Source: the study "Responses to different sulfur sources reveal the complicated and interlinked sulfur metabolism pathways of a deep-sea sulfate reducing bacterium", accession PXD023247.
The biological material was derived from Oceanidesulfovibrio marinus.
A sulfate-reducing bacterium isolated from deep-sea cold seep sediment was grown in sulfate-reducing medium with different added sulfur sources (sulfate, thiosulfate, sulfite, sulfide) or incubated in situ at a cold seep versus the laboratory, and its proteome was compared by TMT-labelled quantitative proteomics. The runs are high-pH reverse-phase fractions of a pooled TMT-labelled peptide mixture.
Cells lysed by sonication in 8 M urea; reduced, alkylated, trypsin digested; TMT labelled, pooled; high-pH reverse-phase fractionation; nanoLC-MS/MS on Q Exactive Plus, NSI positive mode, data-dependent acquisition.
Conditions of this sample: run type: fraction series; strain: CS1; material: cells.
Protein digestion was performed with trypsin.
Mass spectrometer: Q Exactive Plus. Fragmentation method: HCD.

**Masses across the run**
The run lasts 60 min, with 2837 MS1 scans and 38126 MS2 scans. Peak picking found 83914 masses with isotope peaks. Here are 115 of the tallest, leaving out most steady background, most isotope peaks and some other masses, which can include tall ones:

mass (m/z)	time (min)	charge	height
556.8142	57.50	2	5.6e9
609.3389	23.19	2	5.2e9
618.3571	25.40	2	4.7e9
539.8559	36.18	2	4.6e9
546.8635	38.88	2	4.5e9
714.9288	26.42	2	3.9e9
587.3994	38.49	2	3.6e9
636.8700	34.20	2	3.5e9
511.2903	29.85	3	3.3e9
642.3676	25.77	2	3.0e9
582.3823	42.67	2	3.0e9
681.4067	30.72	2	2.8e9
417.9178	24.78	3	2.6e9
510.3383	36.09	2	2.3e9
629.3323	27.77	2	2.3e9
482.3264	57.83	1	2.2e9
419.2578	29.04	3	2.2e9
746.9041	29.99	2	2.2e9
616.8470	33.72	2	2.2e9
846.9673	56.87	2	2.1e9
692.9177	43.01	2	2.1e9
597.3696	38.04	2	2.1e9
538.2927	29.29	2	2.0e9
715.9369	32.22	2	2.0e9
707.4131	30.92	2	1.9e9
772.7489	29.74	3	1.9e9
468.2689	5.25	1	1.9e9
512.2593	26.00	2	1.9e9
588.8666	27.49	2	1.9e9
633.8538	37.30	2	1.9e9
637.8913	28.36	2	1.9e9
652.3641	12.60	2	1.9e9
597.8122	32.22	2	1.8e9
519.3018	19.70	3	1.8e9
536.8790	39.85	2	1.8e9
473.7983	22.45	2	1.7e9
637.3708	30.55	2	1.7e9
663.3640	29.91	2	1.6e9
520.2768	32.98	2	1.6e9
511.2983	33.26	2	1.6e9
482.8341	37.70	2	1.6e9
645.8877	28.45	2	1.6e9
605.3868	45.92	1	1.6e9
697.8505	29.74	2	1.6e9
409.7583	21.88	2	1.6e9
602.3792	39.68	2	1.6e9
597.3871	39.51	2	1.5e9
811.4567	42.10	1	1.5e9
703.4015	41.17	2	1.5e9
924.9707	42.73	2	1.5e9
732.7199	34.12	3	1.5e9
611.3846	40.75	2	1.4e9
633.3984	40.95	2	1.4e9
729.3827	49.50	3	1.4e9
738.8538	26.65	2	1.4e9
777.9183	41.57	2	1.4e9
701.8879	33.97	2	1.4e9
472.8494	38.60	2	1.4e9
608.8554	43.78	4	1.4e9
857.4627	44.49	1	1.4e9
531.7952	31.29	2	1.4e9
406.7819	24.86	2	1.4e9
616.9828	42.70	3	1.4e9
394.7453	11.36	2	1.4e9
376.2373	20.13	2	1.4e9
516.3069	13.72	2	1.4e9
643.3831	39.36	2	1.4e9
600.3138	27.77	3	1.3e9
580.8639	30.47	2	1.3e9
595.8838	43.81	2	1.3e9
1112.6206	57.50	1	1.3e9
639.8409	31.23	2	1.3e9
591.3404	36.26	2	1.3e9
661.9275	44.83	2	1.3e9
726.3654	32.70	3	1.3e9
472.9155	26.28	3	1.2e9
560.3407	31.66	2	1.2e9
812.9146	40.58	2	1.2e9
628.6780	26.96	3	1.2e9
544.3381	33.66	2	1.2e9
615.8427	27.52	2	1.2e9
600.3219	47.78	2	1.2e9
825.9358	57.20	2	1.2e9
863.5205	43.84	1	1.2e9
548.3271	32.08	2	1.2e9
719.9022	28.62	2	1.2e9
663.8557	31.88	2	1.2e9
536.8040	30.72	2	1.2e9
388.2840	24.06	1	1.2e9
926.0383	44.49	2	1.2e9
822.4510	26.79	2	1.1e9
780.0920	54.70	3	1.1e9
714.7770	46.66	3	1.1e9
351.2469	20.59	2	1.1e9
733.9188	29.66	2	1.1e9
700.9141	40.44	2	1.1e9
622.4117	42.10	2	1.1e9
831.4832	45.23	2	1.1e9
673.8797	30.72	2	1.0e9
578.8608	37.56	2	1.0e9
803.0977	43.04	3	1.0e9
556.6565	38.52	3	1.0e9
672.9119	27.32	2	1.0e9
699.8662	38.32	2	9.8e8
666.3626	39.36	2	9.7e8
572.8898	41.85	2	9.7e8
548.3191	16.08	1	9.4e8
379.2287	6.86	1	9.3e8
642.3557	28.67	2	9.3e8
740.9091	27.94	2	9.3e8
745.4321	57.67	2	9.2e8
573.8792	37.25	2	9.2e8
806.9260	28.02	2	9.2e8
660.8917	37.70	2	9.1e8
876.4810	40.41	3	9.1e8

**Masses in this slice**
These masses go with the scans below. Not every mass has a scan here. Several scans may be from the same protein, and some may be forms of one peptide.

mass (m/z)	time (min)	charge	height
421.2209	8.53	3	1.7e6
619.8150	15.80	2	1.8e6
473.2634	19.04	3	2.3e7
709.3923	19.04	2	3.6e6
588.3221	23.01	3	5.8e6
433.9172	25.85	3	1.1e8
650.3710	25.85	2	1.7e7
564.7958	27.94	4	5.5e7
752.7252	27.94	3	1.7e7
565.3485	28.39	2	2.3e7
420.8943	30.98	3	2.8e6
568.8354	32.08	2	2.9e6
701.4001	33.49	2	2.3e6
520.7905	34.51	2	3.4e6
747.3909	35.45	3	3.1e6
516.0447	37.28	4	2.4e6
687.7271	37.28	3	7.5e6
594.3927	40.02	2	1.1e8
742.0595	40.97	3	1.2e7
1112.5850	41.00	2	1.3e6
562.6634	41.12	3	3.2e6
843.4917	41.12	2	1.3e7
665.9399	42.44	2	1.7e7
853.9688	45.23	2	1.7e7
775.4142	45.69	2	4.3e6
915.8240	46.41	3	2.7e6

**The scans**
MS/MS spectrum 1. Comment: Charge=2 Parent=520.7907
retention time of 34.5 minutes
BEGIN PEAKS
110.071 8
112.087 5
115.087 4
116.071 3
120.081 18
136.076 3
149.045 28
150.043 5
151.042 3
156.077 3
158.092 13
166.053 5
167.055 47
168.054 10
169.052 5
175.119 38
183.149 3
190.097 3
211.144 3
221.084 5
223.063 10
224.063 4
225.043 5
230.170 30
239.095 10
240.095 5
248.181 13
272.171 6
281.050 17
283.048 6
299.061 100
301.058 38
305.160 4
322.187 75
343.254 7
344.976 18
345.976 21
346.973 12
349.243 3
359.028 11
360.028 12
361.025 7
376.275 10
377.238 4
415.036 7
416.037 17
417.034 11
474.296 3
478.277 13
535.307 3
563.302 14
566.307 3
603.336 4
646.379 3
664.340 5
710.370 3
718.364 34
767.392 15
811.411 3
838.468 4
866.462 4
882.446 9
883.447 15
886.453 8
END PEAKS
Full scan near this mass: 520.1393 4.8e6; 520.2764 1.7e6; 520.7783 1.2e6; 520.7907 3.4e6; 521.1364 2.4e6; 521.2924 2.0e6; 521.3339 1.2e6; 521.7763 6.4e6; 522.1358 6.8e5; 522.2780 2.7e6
Explained peaks:
* 175.12 = y1
* 478.28 = y4
* 664.34 = y6
* 377.24 = b1
* 563.30 = b3
* 710.37 = b4
* 767.39 = b5
* 866.46 = b6
* 158.09 = y1-NH3
* 349.24 = a1
* 535.31 = a3
* 838.47 = a6
* 112.09 = imm. R-NH3
* 120.08 = imm. F
* 230.17 = intact tag
Top candidate: (+229.16)-FGEFGVR, 90%
Protein: Redox-sensing transcriptional repressor Rex (rex, A0A6P1ZL15)

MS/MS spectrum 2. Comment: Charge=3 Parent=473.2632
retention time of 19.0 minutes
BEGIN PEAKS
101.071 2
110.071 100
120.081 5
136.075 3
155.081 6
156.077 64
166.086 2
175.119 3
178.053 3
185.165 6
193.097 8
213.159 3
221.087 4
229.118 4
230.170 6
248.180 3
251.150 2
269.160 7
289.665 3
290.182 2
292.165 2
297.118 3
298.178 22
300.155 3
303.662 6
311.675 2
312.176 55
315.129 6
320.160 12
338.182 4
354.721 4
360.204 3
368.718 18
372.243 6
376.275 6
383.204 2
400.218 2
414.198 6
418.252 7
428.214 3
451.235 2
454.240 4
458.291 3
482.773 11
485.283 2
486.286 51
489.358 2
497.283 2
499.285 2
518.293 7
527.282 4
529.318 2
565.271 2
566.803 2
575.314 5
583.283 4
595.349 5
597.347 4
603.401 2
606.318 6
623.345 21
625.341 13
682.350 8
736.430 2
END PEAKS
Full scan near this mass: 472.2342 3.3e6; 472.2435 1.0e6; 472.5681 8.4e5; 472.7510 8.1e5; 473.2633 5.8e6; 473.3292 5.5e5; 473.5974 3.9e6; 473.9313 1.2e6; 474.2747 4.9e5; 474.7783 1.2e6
Explained peaks:
* 156.08 = y1
* 269.16 = y2
* 383.20 = y3
* 454.24 = y4
* 583.28 = y5
* 682.35 = y6
* 372.24 = b2
* 486.29 = b3
* 623.35 = b4
* 312.18 = b4++
* 736.43 = b5
* 368.72 = b5++
* 418.25 = b6++
* 482.77 = b7++
* 518.29 = b8++
* 575.31 = b9++
* 251.15 = y2-H2O
* 565.27 = y5-H2O
* 606.32 = b4-NH3
* 303.66 = b4-NH3++
* 360.20 = b5-NH3++
* 566.80 = b9-NH3++
* 458.29 = a3
* 595.35 = a4
* 185.17 = int LV-CO
* 213.16 = int LV
* 229.12 = int VE
* 297.12 = int EAN-H2O
* 300.16 = int VEA
* 315.13 = int EAN
* 414.20 = int VEAN
* 428.21 = int EANI
* 110.07 = imm. H
* 230.17 = intact tag
Top candidate: (+229.16)-AANHLVEANIH, 99%
Protein: Redox-sensing transcriptional repressor Rex (rex, A0A6P1ZL15)

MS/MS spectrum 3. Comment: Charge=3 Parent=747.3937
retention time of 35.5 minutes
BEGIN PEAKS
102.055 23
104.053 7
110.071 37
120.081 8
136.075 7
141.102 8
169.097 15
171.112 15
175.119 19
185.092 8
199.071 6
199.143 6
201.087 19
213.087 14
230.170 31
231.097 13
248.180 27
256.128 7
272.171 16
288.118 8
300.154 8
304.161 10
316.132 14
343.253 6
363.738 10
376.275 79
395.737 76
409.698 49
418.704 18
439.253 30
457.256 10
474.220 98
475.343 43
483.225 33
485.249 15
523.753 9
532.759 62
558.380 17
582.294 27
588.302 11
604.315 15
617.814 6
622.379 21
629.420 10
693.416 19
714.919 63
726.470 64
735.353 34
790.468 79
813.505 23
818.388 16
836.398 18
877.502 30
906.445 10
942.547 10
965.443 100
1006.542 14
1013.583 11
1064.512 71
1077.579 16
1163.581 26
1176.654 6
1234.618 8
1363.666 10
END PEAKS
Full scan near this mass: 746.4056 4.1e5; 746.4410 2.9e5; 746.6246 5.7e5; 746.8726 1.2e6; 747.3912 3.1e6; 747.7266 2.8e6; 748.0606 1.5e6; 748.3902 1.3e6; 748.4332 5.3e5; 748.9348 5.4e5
Explained peaks:
* 376.28 = y1
* 475.34 = y2
* 622.38 = y3
* 693.42 = y4
* 790.47 = y5
* 395.74 = y5++
* 877.50 = y6
* 439.25 = y6++
* 1006.54 = y7
* 1077.58 = y8
* 1176.65 = y9
* 604.32 = b4
* 735.35 = b5
* 836.40 = b6
* 965.44 = b7
* 1064.51 = b8
* 1163.58 = b9
* 1234.62 = b10
* 1363.67 = b11
* 558.38 = y3-CH4SO
* 629.42 = y4-CH4SO
* 726.47 = y5-CH4SO
* 363.74 = y5-CH4SO++
* 813.51 = y6-CH4SO
* 942.55 = y7-CH4SO
* 1013.58 = y8-CH4SO
* 818.39 = b6-H2O
* 141.10 = int PA-CO
* 169.10 = int PA
* 171.11 = int VA
* 185.09 = int SP
* 199.14 = int VV
* 201.09 = int AE
* 213.09 = int TE-H2O
* 231.10 = int TE
* 256.13 = int SPA
* 288.12 = int AES
* 300.15 = int VAE
* 316.13 = int PAM(+15.99)
* 102.06 = imm. E
* 104.05 = imm. M
* 230.17 = intact tag
Top candidate: (+229.16)-DTTGMTEVVAESPAM(+15.99)VK(+229.16), 99%
Protein: Sigma-54-dependent Fis family transcriptional regulator (DQK91_20225, A0A6P1ZF02)

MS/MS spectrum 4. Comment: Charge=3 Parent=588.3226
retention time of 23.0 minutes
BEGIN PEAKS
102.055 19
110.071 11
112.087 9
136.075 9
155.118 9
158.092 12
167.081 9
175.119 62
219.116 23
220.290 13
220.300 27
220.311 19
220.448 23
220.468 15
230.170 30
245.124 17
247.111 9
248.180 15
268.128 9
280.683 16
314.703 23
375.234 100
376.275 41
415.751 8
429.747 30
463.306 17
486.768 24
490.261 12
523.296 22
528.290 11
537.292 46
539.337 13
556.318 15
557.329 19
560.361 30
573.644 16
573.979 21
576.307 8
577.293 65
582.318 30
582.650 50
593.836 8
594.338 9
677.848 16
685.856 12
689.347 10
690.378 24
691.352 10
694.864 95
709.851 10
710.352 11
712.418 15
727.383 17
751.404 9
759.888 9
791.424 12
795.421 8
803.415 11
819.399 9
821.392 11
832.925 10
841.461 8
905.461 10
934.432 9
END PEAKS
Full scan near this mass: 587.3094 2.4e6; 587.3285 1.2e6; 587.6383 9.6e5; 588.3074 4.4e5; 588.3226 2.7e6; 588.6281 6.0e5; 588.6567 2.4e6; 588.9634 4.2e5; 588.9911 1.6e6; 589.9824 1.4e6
Explained peaks:
* 175.12 = y1
* 375.23 = y3
* 490.26 = y4
* 577.29 = y5
* 690.38 = y6
* 791.42 = y7
* 905.46 = y8
* 689.35 = y12++
* 314.70 = b3++
* 429.75 = b5++
* 486.77 = b6++
* 537.29 = b7++
* 593.84 = b8++
* 694.86 = b10++
* 751.40 = b11++
* 158.09 = y1-NH3
* 245.12 = y2-NH3
* 712.42 = b4-NH3
* 841.46 = b5-NH3
* 528.29 = b7-H2O++
* 685.86 = b10-H2O++
* 582.32 = parent-H2O+++
* 582.65 = parent-NH3+++
* 102.06 = imm. E
* 112.09 = imm. R-NH3
* 230.17 = intact tag
* 594.34 = b8++ iso1
Top candidate: (+229.16)-RIETENTLSDISR, 99%
Protein: histidine kinase (E8L03_19855, A0ABX6NK24)

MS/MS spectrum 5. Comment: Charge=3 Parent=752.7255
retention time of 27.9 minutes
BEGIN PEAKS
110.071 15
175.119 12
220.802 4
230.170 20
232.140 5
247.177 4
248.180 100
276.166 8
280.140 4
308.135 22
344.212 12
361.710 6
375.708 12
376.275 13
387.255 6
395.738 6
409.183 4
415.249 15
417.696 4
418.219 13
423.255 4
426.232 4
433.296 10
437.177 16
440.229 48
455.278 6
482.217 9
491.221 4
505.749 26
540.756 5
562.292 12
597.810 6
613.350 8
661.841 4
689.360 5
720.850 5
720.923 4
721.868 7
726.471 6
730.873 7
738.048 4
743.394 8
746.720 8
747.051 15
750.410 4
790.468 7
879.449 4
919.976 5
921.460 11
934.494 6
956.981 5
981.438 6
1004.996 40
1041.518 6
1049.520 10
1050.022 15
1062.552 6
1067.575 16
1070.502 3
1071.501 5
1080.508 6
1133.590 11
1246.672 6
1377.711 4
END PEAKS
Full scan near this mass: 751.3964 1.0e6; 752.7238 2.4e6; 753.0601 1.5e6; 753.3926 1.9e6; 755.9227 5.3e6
Compared with scan 3, the neutral mass is about 16.00 Da heavier. Recurring here: scan 3's y1, y5 and y5++. Shifted by that mass: that scan's b7 to 981.44, b8 to 1080.51.
Explained peaks:
* 376.28 = y1
* 790.47 = y5
* 395.74 = y5++
* 981.44 = b7
* 1080.51 = b8
* 726.47 = y5-CH4SO
* 746.72 = parent-H2O+++
* 747.05 = parent-NH3+++
* 230.17 = intact tag
Top candidate: (+229.16)-DTTGM(+15.99)TEVVAESPAM(+15.99)VK(+229.16), 90%
Protein: Sigma-54-dependent Fis family transcriptional regulator (DQK91_20225, A0A6P1ZF02)

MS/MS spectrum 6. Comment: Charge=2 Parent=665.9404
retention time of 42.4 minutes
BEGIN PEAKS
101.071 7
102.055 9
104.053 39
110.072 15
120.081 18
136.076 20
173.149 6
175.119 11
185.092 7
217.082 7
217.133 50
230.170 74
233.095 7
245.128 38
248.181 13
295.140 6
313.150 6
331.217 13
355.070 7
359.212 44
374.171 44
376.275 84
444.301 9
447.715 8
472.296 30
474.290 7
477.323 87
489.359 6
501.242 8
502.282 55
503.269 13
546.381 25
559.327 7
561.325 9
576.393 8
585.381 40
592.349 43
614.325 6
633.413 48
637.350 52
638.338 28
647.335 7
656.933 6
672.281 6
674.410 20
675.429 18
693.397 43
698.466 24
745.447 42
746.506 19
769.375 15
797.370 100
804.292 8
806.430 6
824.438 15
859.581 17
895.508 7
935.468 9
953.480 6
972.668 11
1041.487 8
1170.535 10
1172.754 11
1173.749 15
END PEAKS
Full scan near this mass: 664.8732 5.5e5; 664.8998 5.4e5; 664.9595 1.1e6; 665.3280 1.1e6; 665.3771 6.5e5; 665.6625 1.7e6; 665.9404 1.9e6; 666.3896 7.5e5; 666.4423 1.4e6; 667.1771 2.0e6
Explained peaks:
* 376.28 = y1
* 477.32 = y2
* 576.39 = y3
* 633.41 = y4
* 859.58 = y6
* 972.67 = y7
* 359.21 = b1
* 472.30 = b2
* 585.38 = b3
* 698.47 = b4
* 331.22 = a1
* 444.30 = a2
* 656.93 = parent-H2O++
* 102.06 = imm. E
* 230.17 = intact tag
Top candidate: (+229.16)-EILIGVTK(+229.16), 99%
Protein: PAS domain S-box protein (E8L03_00310, A0ABX6ND12)

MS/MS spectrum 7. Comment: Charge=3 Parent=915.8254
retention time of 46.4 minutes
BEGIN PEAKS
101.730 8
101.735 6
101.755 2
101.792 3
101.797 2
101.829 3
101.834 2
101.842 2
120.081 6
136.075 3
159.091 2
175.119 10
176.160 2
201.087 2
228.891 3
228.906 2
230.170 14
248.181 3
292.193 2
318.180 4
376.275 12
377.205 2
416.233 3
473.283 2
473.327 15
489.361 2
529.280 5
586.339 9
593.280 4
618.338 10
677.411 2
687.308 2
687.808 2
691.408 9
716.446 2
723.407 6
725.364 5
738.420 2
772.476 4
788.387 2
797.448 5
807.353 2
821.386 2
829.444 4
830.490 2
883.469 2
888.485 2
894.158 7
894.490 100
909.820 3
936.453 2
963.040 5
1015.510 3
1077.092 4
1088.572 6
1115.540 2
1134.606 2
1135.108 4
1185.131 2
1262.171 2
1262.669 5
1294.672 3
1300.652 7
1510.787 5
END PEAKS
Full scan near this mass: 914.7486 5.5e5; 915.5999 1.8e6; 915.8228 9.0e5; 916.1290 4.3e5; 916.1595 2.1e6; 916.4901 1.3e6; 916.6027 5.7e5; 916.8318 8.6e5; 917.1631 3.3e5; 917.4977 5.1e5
Explained peaks:
* 175.12 = y1
* 716.45 = y6
* 830.49 = y7
* 1088.57 = y9
* 1300.65 = y11
* 1510.79 = y13
* 963.04 = y15++
* 1077.09 = y17++
* 1134.61 = y18++
* 1185.13 = y19++
* 377.21 = b1
* 593.28 = b3
* 821.39 = b5
* 618.34 = b7++
* 723.41 = b9++
* 829.44 = b11++
* 1015.51 = b14++
* 529.28 = b3-CH4SO
* 894.49 = parent-CH4SO+++
* 909.82 = parent-H2O+++
* 120.08 = imm. F
* 230.17 = intact tag
* 1135.11 = y18++ iso1
Top candidate: (+229.16)-M(+15.99)TDVEGK(+229.16)PLPDEENPFAIIR, 99%
Protein: PAS domain S-box protein (E8L03_00310, A0ABX6ND12)

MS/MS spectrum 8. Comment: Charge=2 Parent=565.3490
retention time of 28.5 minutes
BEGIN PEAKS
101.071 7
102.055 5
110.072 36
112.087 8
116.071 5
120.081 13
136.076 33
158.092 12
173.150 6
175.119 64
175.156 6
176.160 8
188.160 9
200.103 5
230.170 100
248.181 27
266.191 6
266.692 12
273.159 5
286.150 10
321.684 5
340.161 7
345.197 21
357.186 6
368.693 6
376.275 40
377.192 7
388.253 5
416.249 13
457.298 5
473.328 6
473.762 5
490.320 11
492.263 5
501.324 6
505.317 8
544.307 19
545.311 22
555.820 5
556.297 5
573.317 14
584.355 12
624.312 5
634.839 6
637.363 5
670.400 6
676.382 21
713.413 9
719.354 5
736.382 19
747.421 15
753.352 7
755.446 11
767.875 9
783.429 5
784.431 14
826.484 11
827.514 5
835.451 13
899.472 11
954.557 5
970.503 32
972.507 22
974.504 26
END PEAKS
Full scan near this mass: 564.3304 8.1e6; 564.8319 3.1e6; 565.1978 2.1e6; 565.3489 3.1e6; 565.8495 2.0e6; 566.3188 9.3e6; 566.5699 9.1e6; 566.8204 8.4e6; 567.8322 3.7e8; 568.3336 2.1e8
Explained peaks:
* 175.12 = y1
* 457.30 = b3
* 827.51 = b7
* 158.09 = y1-NH3
* 286.15 = y2-NH3
* 357.19 = y3-NH3
* 826.48 = y8-NH3
* 101.07 = imm. Q
* 112.09 = imm. R-NH3
* 230.17 = intact tag
Top candidate: (+229.16)-GGILSVAQR, 90%
Protein: Multidrug effflux MFS transporter (E8L03_01735, A0ABX6NAV5)

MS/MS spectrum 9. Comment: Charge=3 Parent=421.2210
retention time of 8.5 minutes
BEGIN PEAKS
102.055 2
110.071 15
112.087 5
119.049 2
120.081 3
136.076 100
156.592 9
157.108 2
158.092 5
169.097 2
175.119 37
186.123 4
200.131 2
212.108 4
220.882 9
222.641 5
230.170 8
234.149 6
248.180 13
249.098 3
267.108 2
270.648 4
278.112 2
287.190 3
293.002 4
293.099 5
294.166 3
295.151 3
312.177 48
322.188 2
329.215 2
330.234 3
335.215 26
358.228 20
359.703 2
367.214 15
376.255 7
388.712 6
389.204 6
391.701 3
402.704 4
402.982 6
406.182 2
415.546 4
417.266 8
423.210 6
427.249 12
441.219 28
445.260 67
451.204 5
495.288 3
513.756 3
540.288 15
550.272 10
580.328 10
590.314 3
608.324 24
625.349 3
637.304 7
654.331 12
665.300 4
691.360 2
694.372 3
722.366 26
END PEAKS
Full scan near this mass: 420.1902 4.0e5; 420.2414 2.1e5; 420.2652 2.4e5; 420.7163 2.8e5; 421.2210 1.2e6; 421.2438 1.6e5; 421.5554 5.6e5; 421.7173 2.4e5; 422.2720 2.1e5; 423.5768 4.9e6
Explained peaks:
* 175.12 = y1
* 312.18 = y2
* 156.59 = y2++
* 441.22 = y3
* 540.29 = y4
* 270.65 = y4++
* 654.33 = y5
* 287.19 = b1
* 358.23 = b2
* 445.26 = b3
* 608.32 = b4
* 722.37 = b5
* 157.11 = y1-H2O
* 158.09 = y1-NH3
* 294.17 = y2-H2O
* 295.15 = y2-NH3
* 423.21 = y3-H2O
* 212.11 = y3-H2O++
* 637.30 = y5-NH3
* 427.25 = b3-H2O
* 590.31 = b4-H2O
* 330.23 = a2
* 417.27 = a3
* 580.33 = a4
* 694.37 = a5
* 415.55 = parent-NH3+++
* 249.10 = int EH-H2O
* 267.11 = int EH
* 278.11 = int YN
* 102.06 = imm. E
* 110.07 = imm. H
* 112.09 = imm. R-NH3
* 136.08 = imm. Y
* 230.17 = intact tag
Top candidate: (+229.16)-GASYNVEHR, 99%
Protein: histidine kinase (E8L03_19855, A0ABX6NK24)

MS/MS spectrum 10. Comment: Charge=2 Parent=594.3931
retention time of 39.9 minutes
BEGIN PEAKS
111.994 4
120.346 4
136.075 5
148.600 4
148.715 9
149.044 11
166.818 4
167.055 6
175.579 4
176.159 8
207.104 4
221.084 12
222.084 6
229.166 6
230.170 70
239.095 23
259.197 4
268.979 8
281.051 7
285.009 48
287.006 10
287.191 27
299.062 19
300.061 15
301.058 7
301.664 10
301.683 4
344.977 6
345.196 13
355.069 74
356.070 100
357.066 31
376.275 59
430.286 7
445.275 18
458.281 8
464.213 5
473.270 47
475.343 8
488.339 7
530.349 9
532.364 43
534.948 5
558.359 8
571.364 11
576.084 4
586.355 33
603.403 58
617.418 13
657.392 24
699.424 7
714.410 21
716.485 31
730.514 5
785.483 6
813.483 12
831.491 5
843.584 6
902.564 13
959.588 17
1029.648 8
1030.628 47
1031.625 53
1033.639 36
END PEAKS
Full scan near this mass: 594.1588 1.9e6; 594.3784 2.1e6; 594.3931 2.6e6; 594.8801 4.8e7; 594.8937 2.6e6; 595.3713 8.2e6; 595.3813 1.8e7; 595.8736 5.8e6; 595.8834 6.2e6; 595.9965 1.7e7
Explained peaks:
* 376.28 = y1
* 617.42 = y4
* 843.58 = y6
* 345.20 = b1
* 458.28 = b2
* 571.36 = b3
* 699.42 = b5
* 430.29 = a2
* 230.17 = intact tag
Top candidate: (+229.16)-DLIGAIK(+229.16), 90%
Protein: Redox-sensing transcriptional repressor Rex (rex, A0A6P1ZL15)
Probable co-eluting peptide: (+229.16)-GWLAGVK(+229.16) (2+), giving b2 473.27, y2 475.34, y3 532.36, b3 586.36, y4 603.40, b4 657.39, b5 714.41, y5 716.49, b6 813.48, y6 902.56

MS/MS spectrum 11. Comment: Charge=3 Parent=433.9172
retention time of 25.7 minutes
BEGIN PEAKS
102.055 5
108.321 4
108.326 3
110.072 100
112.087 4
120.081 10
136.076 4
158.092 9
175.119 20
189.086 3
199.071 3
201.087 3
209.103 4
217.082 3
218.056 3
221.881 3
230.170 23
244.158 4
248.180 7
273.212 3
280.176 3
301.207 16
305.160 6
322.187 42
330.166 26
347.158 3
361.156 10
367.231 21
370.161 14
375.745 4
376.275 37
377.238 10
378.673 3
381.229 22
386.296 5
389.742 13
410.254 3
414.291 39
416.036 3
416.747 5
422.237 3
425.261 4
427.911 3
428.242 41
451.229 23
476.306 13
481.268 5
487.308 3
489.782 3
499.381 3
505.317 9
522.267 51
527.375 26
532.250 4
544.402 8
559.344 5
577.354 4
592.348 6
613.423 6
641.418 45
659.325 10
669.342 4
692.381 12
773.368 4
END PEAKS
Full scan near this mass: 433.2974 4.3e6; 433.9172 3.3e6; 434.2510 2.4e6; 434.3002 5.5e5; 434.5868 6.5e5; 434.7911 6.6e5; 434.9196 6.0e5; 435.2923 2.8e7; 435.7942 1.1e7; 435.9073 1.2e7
Explained peaks:
* 175.12 = y1
* 322.19 = y2
* 451.23 = y3
* 522.27 = y4
* 659.33 = y5
* 330.17 = y5++
* 773.37 = y6
* 301.21 = b1
* 414.29 = b2
* 527.38 = b3
* 641.42 = b4
* 389.74 = b5++
* 425.26 = b6++
* 489.78 = b7++
* 158.09 = y1-NH3
* 305.16 = y2-NH3
* 378.67 = y6-NH3++
* 381.23 = b5-NH3++
* 416.75 = b6-NH3++
* 481.27 = b7-NH3++
* 273.21 = a1
* 386.30 = a2
* 499.38 = a3
* 613.42 = a4
* 427.91 = parent-H2O+++
* 428.24 = parent-NH3+++
* 201.09 = int AE
* 209.10 = int HA
* 102.06 = imm. E
* 110.07 = imm. H
* 112.09 = imm. R-NH3
* 120.08 = imm. F
* 230.17 = intact tag
Top candidate: (+229.16)-ALLNHAEFR, 99%
Protein: Redox-sensing transcriptional repressor Rex (rex, A0A6P1ZL15)

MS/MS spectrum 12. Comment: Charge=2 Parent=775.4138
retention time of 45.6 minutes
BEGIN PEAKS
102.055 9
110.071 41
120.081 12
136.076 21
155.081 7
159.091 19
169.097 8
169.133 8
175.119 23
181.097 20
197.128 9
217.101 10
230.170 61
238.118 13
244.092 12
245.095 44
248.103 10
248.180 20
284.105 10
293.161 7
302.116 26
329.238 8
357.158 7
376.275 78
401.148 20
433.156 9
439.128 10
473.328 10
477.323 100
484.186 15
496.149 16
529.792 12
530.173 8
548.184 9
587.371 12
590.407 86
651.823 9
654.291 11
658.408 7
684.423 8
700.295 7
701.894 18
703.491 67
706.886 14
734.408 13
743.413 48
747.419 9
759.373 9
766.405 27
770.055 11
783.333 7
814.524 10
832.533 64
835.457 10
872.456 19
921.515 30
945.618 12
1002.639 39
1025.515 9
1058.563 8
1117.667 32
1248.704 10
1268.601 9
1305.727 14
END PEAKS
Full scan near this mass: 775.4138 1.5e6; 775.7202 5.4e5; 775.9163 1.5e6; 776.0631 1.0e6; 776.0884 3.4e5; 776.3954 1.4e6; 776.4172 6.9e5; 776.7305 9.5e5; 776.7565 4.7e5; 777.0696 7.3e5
Explained peaks:
* 376.28 = y1
* 477.32 = y2
* 590.41 = y3
* 703.49 = y4
* 832.53 = y5
* 945.62 = y6
* 1002.64 = y7
* 1117.67 = y8
* 1248.70 = y9
* 1305.73 = y10
* 701.89 = y11++
* 245.10 = b2
* 302.12 = b3
* 433.16 = b4
* 548.18 = b5
* 814.52 = y5-H2O
* 181.10 = b2-CH4SO
* 238.12 = b3-CH4SO
* 284.11 = b3-H2O
* 484.19 = b5-CH4SO
* 530.17 = b5-H2O
* 654.29 = b7-CH4SO
* 783.33 = b8-CH4SO
* 217.10 = a2
* 743.41 = parent-CH4SO++
* 766.41 = parent-H2O++
* 155.08 = int PG
* 401.15 = int PGMD
* 102.06 = imm. E
* 230.17 = intact tag
Top candidate: M(+15.99)PGMDGLELLTK(+229.16), 98%
Protein: Sigma-54-dependent Fis family transcriptional regulator (DQK91_20225, A0A6P1ZF02)

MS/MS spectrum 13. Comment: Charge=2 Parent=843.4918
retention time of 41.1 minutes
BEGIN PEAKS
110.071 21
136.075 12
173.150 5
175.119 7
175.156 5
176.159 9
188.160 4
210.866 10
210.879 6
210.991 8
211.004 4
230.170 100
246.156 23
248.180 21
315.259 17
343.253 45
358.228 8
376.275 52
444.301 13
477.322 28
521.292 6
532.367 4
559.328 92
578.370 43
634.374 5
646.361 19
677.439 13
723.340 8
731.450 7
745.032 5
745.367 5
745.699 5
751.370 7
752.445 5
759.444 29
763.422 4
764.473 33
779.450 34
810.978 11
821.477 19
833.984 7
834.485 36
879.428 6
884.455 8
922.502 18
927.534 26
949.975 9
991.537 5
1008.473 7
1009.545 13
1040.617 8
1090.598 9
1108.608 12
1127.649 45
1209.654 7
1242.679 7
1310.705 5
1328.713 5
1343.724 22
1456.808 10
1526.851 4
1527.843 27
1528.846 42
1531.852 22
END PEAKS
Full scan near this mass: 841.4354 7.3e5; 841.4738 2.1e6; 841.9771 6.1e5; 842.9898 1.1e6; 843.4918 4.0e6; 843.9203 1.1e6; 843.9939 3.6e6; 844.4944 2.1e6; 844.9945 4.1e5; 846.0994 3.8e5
Explained peaks:
* 376.28 = y1
* 477.32 = y2
* 578.37 = y3
* 677.44 = y4
* 764.47 = y5
* 927.53 = y6
* 1040.62 = y7
* 1127.65 = y8
* 1242.68 = y9
* 1343.72 = y10
* 343.25 = b1
* 444.30 = b2
* 559.33 = b3
* 646.36 = b4
* 759.44 = b5
* 922.50 = b6
* 1009.55 = b7
* 1108.61 = b8
* 1209.65 = b9
* 1310.71 = b10
* 991.54 = b7-H2O
* 1090.60 = b8-H2O
* 315.26 = a1
* 731.45 = a5
* 834.49 = parent-H2O++
* 136.08 = imm. Y
* 230.17 = intact tag
Top candidate: (+229.16)-LTDSLYSVTTK(+229.16), 99%
Protein: AmmeMemoRadiSam system protein B (amrB, A0A6P1ZGF9)

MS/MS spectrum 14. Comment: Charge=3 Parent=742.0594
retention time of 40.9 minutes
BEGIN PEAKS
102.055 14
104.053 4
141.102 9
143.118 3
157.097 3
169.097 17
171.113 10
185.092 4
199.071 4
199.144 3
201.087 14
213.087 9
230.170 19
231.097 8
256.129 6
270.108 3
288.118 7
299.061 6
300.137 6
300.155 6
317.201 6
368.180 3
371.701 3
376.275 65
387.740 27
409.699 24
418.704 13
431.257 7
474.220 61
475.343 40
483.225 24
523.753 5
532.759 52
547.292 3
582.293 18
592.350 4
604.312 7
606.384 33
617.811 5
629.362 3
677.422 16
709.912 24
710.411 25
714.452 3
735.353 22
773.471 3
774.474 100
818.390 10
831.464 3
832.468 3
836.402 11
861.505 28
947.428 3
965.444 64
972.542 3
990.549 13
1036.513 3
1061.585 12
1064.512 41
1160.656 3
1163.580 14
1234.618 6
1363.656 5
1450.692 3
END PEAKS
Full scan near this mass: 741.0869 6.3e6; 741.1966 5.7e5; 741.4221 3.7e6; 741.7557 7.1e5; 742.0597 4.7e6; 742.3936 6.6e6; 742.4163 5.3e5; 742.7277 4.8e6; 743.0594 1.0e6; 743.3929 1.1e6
Against scan 3, this peptide measures about 16.00 Da lighter. Recurring here: that scan's b6, b7, b8, b9, b10, b11, y1 and y2. Moved by the same mass, divided by the ion's charge: that scan's y3 to 606.38, y4 to 677.42, y5 to 774.47, y5++ to 387.74, y6 to 861.51.
Explained peaks:
* 376.28 = y1
* 475.34 = y2
* 606.38 = y3
* 677.42 = y4
* 774.47 = y5
* 387.74 = y5++
* 861.51 = y6
* 431.26 = y6++
* 990.55 = y7
* 1061.59 = y8
* 1160.66 = y9
* 547.29 = b3
* 604.31 = b4
* 735.35 = b5
* 836.40 = b6
* 965.44 = b7
* 1064.51 = b8
* 1163.58 = b9
* 1234.62 = b10
* 1363.66 = b11
* 1450.69 = b12
* 972.54 = y7-H2O
* 818.39 = b6-H2O
* 947.43 = b7-H2O
* 317.20 = a1
* 1036.51 = a8
* 141.10 = int PA-CO
* 143.12 = int VA-CO
* 157.10 = int SP-CO
* 169.10 = int PA
* 171.11 = int VA
* 185.09 = int SP
* 199.14 = int VV
* 201.09 = int AE
* 213.09 = int TE-H2O
* 231.10 = int TE
* 256.13 = int SPA
* 270.11 = int AES-H2O
* 288.12 = int AES
* 300.14 = int PAM
* 300.16 = int VAE
* 102.06 = imm. E
* 104.05 = imm. M
* 230.17 = intact tag
Top candidate: (+229.16)-DTTGMTEVVAESPAMVK(+229.16), 99%
Protein: Sigma-54-dependent Fis family transcriptional regulator (DQK91_20225, A0A6P1ZF02)

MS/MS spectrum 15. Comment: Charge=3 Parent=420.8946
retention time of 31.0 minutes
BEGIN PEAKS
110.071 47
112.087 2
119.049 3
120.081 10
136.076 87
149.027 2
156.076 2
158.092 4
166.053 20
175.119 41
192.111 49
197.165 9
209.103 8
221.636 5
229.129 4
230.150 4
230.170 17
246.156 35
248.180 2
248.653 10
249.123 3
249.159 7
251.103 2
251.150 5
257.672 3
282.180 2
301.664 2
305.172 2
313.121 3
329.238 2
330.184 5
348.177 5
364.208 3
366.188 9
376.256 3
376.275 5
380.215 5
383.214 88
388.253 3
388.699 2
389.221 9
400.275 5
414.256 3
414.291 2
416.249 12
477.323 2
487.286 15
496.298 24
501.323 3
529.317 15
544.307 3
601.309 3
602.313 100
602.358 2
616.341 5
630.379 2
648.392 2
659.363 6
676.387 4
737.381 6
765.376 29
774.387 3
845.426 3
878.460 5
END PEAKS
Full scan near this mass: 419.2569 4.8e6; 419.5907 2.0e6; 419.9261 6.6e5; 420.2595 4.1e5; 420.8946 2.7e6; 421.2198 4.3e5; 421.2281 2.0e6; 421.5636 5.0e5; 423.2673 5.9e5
Explained peaks:
* 175.12 = y1
* 246.16 = y2
* 383.21 = y3
* 192.11 = y3++
* 496.30 = y4
* 248.65 = y4++
* 659.36 = y5
* 330.18 = y5++
* 774.39 = y6
* 845.43 = y7
* 416.25 = b1
* 487.29 = b2
* 602.31 = b3
* 765.38 = b4
* 878.46 = b5
* 158.09 = y1-NH3
* 229.13 = y2-NH3
* 366.19 = y3-NH3
* 388.25 = a1
* 737.38 = a4
* 209.10 = int HA
* 251.15 = int LH
* 110.07 = imm. H
* 112.09 = imm. R-NH3
* 136.08 = imm. Y
* 230.17 = intact tag
Top candidate: (+229.16)-WADYLHAR, 99%
Protein: Uncharacterized protein (E8L03_06785, A0ABX6NDK6)

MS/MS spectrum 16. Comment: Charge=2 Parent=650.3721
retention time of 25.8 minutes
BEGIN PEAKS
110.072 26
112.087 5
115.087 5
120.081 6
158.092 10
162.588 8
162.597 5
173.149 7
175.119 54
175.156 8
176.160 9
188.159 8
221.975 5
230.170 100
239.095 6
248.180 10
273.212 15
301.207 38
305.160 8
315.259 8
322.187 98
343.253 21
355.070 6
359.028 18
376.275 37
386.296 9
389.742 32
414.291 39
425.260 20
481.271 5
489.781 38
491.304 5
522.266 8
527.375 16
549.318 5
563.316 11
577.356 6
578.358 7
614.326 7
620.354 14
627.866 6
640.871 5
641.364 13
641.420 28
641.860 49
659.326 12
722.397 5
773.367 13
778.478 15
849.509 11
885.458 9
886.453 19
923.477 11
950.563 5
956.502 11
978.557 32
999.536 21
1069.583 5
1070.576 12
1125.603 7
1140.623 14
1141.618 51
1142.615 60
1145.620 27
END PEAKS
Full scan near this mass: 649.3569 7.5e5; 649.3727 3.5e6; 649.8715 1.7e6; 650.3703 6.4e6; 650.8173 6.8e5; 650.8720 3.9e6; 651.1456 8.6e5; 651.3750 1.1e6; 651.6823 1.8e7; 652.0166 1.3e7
Same neutral mass as scan 11, in a different charge state and at about the same time. Recurring here: scan 11's b5++, b6++, b7++, y1, y2, y4, y5 and y6.
Explained peaks:
* 175.12 = y1
* 322.19 = y2
* 522.27 = y4
* 659.33 = y5
* 773.37 = y6
* 886.45 = y7
* 999.54 = y8
* 301.21 = b1
* 414.29 = b2
* 527.38 = b3
* 641.42 = b4
* 778.48 = b5
* 389.74 = b5++
* 849.51 = b6
* 425.26 = b6++
* 978.56 = b7
* 489.78 = b7++
* 563.32 = b8++
* 158.09 = y1-NH3
* 305.16 = y2-NH3
* 481.27 = b7-NH3++
* 273.21 = a1
* 386.30 = a2
* 950.56 = a7
* 641.36 = parent-H2O++
* 641.86 = parent-NH3++
* 110.07 = imm. H
* 112.09 = imm. R-NH3
* 120.08 = imm. F
* 230.17 = intact tag
Top candidate: (+229.16)-ALLNHAEFR, 99%
Protein: Redox-sensing transcriptional repressor Rex (rex, A0A6P1ZL15)

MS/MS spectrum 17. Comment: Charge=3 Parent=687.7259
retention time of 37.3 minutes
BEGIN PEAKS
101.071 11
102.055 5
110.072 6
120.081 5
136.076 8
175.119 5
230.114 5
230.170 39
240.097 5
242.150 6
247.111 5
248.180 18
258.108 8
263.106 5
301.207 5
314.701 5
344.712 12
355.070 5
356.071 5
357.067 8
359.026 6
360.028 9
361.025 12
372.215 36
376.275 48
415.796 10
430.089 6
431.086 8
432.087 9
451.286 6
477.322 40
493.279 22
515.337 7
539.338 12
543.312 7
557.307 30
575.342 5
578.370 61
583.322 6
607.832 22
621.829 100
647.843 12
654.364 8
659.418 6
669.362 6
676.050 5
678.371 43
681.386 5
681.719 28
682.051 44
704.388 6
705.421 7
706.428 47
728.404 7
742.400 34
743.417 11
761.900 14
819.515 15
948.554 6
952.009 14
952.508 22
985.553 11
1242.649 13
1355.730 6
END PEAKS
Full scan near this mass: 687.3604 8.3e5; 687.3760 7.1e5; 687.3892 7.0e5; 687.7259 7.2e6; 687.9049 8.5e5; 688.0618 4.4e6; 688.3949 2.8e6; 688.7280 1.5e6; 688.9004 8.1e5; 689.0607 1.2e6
Explained peaks:
* 376.28 = y1
* 477.32 = y2
* 578.37 = y3
* 706.43 = y4
* 819.52 = y5
* 948.55 = y6
* 314.70 = b3++
* 743.42 = b4
* 372.22 = b4++
* 985.55 = b6
* 493.28 = b6++
* 557.31 = b7++
* 1242.65 = b8
* 621.83 = b8++
* 1355.73 = b9
* 678.37 = b9++
* 742.40 = b10++
* 344.71 = y4-H2O++
* 669.36 = b9-H2O++
* 681.72 = parent-H2O+++
* 682.05 = parent-NH3+++
* 230.11 = int QT
* 240.10 = int EQ-H2O
* 242.15 = int LQ
* 258.11 = int EQ
* 101.07 = imm. Q
* 102.06 = imm. E
* 230.17 = intact tag
Top candidate: (+229.16)-RIEDLEQELQTTK(+229.16), 99%
Protein: PAS domain S-box protein (E8L03_00310, A0ABX6ND12)

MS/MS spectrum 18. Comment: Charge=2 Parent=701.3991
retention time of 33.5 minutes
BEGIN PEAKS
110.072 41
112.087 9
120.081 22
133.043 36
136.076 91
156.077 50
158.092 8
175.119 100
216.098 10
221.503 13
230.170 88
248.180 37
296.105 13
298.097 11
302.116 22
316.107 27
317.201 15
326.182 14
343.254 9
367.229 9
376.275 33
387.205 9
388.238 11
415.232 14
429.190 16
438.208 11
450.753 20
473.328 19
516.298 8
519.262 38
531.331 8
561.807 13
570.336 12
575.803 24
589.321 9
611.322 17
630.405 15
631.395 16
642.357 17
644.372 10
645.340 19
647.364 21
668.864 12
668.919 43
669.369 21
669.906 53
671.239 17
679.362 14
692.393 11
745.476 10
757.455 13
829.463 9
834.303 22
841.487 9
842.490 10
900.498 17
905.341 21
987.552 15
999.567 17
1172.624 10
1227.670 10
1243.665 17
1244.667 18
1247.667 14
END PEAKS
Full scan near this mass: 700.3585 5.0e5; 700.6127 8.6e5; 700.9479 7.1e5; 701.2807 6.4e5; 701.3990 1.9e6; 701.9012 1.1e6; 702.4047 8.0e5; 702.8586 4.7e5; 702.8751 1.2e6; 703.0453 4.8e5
Explained peaks:
* 175.12 = y1
* 644.37 = y6
* 757.46 = y7
* 317.20 = b1
* 388.24 = b2
* 516.30 = b3
* 645.34 = b4
* 829.46 = b6
* 900.50 = b7
* 999.57 = b8
* 1227.67 = b10
* 158.09 = y1-NH3
* 692.39 = parent-H2O++
* 112.09 = imm. R-NH3
* 230.17 = intact tag
Top candidate: (+229.16)-SAQELAAVVER, 99%
Protein: Sigma-54-dependent Fis family transcriptional regulator (DQK91_20225, A0A6P1ZF02)

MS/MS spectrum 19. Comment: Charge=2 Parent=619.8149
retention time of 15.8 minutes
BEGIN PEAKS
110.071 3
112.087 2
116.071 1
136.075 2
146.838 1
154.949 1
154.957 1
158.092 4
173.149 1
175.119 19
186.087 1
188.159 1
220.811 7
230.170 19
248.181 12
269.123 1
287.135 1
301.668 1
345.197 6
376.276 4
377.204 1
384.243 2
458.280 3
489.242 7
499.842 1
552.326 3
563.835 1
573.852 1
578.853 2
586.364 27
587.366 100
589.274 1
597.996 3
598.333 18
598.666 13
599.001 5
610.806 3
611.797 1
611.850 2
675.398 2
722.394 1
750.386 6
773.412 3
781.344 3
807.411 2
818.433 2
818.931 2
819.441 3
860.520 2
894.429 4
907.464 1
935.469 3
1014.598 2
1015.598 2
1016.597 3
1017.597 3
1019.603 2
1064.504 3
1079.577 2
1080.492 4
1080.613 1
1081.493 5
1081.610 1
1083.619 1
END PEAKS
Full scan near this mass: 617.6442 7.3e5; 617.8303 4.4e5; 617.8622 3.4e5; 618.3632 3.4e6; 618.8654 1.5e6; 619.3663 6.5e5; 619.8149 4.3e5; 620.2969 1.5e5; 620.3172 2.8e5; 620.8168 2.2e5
Explained peaks:
* 175.12 = y1
* 489.24 = y4
* 781.34 = y6
* 894.43 = y7
* 345.20 = b1
* 458.28 = b2
* 750.39 = b4
* 807.41 = b5
* 935.47 = b6
* 1064.50 = b7
* 158.09 = y1-NH3
* 287.14 = y2-NH3
* 722.39 = a4
* 610.81 = parent-H2O++
* 112.09 = imm. R-NH3
* 136.08 = imm. Y
* 230.17 = intact tag
Top candidate: (+229.16)-DLYEGQER, 99%
Protein: Multidrug effflux MFS transporter (E8L03_01735, A0ABX6NAV5)

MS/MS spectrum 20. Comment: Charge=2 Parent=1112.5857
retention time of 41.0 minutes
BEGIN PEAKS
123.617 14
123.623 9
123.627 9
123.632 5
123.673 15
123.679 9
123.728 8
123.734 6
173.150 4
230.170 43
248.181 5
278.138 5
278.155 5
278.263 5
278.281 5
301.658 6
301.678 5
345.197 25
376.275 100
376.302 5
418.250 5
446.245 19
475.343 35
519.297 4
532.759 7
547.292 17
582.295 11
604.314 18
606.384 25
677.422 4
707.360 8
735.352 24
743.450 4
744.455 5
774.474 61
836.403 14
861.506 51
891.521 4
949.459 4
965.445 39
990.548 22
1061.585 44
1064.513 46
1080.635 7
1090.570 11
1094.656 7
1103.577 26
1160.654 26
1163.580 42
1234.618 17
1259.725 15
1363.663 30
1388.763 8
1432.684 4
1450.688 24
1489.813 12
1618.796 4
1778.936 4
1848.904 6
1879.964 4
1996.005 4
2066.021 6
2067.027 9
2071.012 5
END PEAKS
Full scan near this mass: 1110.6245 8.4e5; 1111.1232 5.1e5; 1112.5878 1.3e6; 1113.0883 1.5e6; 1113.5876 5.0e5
Same neutral mass as scan 14, at another charge and at about the same time. Shared peaks include that scan's y2, y3, y4, y5, y6, y7, y8 and y9.
Explained peaks:
* 376.28 = y1
* 475.34 = y2
* 606.38 = y3
* 677.42 = y4
* 774.47 = y5
* 861.51 = y6
* 990.55 = y7
* 1061.59 = y8
* 1160.65 = y9
* 1259.73 = y10
* 1388.76 = y11
* 1489.81 = y12
* 1778.94 = y15
* 1879.96 = y16
* 345.20 = b1
* 446.25 = b2
* 547.29 = b3
* 604.31 = b4
* 735.35 = b5
* 836.40 = b6
* 965.45 = b7
* 1064.51 = b8
* 1163.58 = b9
* 1234.62 = b10
* 1363.66 = b11
* 1450.69 = b12
* 1618.80 = b14
* 1848.90 = b16
* 1432.68 = b12-H2O
* 418.25 = a2
* 519.30 = a3
* 707.36 = a5
* 1103.58 = parent-H2O++
* 230.17 = intact tag
Top candidate: (+229.16)-DTTGMTEVVAESPAMVK(+229.16), 99%
Protein: Sigma-54-dependent Fis family transcriptional regulator (DQK91_20225, A0A6P1ZF02)

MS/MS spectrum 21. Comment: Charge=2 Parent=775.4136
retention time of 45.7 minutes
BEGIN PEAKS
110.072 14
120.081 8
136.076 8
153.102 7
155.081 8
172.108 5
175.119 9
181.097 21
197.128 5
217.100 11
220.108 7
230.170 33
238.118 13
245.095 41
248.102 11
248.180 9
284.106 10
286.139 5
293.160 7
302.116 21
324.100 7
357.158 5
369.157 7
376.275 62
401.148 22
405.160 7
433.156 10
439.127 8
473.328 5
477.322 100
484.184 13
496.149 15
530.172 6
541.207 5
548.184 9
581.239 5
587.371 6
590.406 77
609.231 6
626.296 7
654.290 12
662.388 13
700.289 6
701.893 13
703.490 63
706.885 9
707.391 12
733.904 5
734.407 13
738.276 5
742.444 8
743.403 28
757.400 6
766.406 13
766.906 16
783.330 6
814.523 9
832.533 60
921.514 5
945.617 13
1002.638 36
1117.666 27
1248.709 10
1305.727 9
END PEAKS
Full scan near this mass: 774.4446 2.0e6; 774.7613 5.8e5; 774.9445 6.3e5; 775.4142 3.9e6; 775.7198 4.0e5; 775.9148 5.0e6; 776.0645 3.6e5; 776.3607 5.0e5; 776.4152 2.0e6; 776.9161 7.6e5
The same precursor as scan 12 and at about the same time. The peaks in common include that scan's y4, y5, y6, y7, y8, y9, y10 and y11++.
Explained peaks:
* 376.28 = y1
* 477.32 = y2
* 590.41 = y3
* 703.49 = y4
* 832.53 = y5
* 945.62 = y6
* 1002.64 = y7
* 1117.67 = y8
* 1248.71 = y9
* 1305.73 = y10
* 701.89 = y11++
* 245.10 = b2
* 302.12 = b3
* 433.16 = b4
* 548.18 = b5
* 814.52 = y5-H2O
* 181.10 = b2-CH4SO
* 238.12 = b3-CH4SO
* 284.11 = b3-H2O
* 369.16 = b4-CH4SO
* 484.18 = b5-CH4SO
* 530.17 = b5-H2O
* 541.21 = b6-CH4SO
* 654.29 = b7-CH4SO
* 783.33 = b8-CH4SO
* 217.10 = a2
* 405.16 = a4
* 766.41 = parent-H2O++
* 155.08 = int PG
* 286.14 = int DGL
* 401.15 = int PGMD
* 230.17 = intact tag
* 766.91 = parent-H2O++ iso1
Top candidate: M(+15.99)PGMDGLELLTK(+229.16), 98%
Protein: Sigma-54-dependent Fis family transcriptional regulator (DQK91_20225, A0A6P1ZF02)

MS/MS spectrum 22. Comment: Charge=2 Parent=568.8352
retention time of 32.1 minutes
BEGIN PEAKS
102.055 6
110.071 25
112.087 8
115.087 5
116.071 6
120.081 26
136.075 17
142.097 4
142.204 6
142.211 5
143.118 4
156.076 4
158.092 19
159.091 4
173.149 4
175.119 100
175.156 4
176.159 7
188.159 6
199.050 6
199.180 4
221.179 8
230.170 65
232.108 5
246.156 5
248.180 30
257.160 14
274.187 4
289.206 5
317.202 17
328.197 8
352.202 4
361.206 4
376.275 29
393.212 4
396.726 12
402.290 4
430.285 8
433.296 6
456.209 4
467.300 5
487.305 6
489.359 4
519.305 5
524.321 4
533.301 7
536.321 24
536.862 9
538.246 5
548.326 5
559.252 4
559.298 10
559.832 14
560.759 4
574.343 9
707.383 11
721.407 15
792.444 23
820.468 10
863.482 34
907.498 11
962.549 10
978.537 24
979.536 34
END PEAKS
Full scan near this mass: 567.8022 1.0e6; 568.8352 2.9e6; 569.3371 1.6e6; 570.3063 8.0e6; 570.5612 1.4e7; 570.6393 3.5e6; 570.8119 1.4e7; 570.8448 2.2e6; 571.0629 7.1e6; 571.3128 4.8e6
Explained peaks:
* 175.12 = y1
* 274.19 = y2
* 820.47 = y8
* 317.20 = b1
* 487.31 = b3
* 574.34 = b4
* 721.41 = b5
* 792.44 = b6
* 863.48 = b7
* 962.55 = b8
* 158.09 = y1-NH3
* 257.16 = y2-NH3
* 328.20 = y3-NH3
* 289.21 = a1
* 559.83 = parent-H2O++
* 112.09 = imm. R-NH3
* 120.08 = imm. F
* 230.17 = intact tag
Top candidate: (+229.16)-SAVSFAAVR, 99%
Protein: AmmeMemoRadiSam system protein B (amrB, A0A6P1ZGF9)

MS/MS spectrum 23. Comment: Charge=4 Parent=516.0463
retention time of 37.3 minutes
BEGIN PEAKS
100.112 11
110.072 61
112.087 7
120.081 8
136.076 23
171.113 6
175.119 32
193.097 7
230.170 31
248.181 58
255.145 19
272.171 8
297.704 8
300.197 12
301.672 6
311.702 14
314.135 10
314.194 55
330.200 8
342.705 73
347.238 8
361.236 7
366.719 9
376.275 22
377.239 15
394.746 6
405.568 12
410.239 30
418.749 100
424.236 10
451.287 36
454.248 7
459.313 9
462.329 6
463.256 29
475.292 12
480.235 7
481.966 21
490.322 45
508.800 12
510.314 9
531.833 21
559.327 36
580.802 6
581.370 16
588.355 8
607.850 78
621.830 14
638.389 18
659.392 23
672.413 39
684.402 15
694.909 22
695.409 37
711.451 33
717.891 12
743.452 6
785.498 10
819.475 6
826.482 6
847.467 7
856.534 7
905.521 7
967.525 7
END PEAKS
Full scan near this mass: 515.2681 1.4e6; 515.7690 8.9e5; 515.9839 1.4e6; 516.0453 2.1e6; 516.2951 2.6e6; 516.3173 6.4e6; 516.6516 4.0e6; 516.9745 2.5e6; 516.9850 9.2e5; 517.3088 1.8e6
Explained peaks:
* 376.28 = y1
* 621.83 = b8++
* 459.31 = y2-H2O
* 967.53 = b6-H2O
* 112.09 = imm. R-NH3
* 230.17 = intact tag
Top candidate: (+229.16)-RIEDLEQELQTTK(+229.16), 60%; else other, 40%
Protein: PAS domain S-box protein (E8L03_00310, A0ABX6ND12), if the peptide is right

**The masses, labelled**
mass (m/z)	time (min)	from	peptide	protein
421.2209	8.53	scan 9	(+229.16)-GASYNVEHR	histidine kinase (A0ABX6NK24)
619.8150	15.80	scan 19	(+229.16)-DLYEGQER	Multidrug effflux MFS transporter (A0ABX6NAV5)
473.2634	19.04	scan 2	(+229.16)-AANHLVEANIH	rex
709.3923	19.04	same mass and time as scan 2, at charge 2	(+229.16)-AANHLVEANIH	rex
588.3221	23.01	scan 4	(+229.16)-RIETENTLSDISR	histidine kinase (A0ABX6NK24)
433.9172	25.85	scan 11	(+229.16)-ALLNHAEFR	rex
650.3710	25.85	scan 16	(+229.16)-ALLNHAEFR	rex
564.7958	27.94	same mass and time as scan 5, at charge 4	(+229.16)-DTTGM(+15.99)TEVVAESPAM(+15.99)VK(+229.16)	Sigma-54-dependent Fis family transcriptional regulator (A0A6P1ZF02)
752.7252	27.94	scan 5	(+229.16)-DTTGM(+15.99)TEVVAESPAM(+15.99)VK(+229.16)	Sigma-54-dependent Fis family transcriptional regulator (A0A6P1ZF02)
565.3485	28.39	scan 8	(+229.16)-GGILSVAQR	Multidrug effflux MFS transporter (A0ABX6NAV5)
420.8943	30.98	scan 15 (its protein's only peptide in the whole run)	(+229.16)-WADYLHAR	Uncharacterized protein (A0ABX6NDK6) (rests on one peptide)
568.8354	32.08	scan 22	(+229.16)-SAVSFAAVR	amrB
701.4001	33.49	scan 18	(+229.16)-SAQELAAVVER	Sigma-54-dependent Fis family transcriptional regulator (A0A6P1ZF02)
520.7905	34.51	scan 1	(+229.16)-FGEFGVR	rex
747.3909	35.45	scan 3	(+229.16)-DTTGMTEVVAESPAM(+15.99)VK(+229.16)	Sigma-54-dependent Fis family transcriptional regulator (A0A6P1ZF02)
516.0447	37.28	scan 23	(+229.16)-RIEDLEQELQTTK(+229.16) (uncertain)	PAS domain S-box protein (A0ABX6ND12), if the peptide is right
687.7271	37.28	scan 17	(+229.16)-RIEDLEQELQTTK(+229.16)	PAS domain S-box protein (A0ABX6ND12)
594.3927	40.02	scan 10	(+229.16)-DLIGAIK(+229.16)	rex
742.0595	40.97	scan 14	(+229.16)-DTTGMTEVVAESPAMVK(+229.16)	Sigma-54-dependent Fis family transcriptional regulator (A0A6P1ZF02)
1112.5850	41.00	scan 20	(+229.16)-DTTGMTEVVAESPAMVK(+229.16)	Sigma-54-dependent Fis family transcriptional regulator (A0A6P1ZF02)
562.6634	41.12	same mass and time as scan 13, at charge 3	(+229.16)-LTDSLYSVTTK(+229.16)	amrB
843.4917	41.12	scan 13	(+229.16)-LTDSLYSVTTK(+229.16)	amrB
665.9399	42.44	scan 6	(+229.16)-EILIGVTK(+229.16)	PAS domain S-box protein (A0ABX6ND12)
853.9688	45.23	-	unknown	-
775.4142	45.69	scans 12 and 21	M(+15.99)PGMDGLELLTK(+229.16)	Sigma-54-dependent Fis family transcriptional regulator (A0A6P1ZF02)
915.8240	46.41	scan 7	(+229.16)-M(+15.99)TDVEGK(+229.16)PLPDEENPFAIIR	PAS domain S-box protein (A0ABX6ND12)

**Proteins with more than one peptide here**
- Scans 1, 2, 10, 11 and 16: 4 peptides of Redox-sensing transcriptional repressor Rex (rex, A0A6P1ZL15). These scans cover residues 63-69, 77-83, 105-113 and 169-179 of its 219 residues.
- Scans 3, 5, 12, 14, 18, 20 and 21: 3 peptides of Sigma-54-dependent Fis family transcriptional regulator (DQK91_20225, A0A6P1ZF02). These scans cover residues 54-65, 106-116 and 158-174 of its 490 residues.
- Scans 4 and 9: 2 peptides of histidine kinase (E8L03_19855, A0ABX6NK24). These scans cover residues 406-418 and 659-667 of its 1016 residues.
- Scans 6, 7 and 17: 3 peptides of PAS domain S-box protein (E8L03_00310, A0ABX6ND12). These scans cover residues 289-296, 666-678 and 916-935 of its 984 residues. Scan 23 may belong here too.
- Scans 8 and 19: 2 peptides of Multidrug effflux MFS transporter (E8L03_01735, A0ABX6NAV5). These scans cover residues 117-124 and 186-194 of its 387 residues.
- Scans 13 and 22: 2 peptides of AmmeMemoRadiSam system protein B (amrB, A0A6P1ZGF9). These scans cover residues 212-222 and 416-424 of its 428 residues.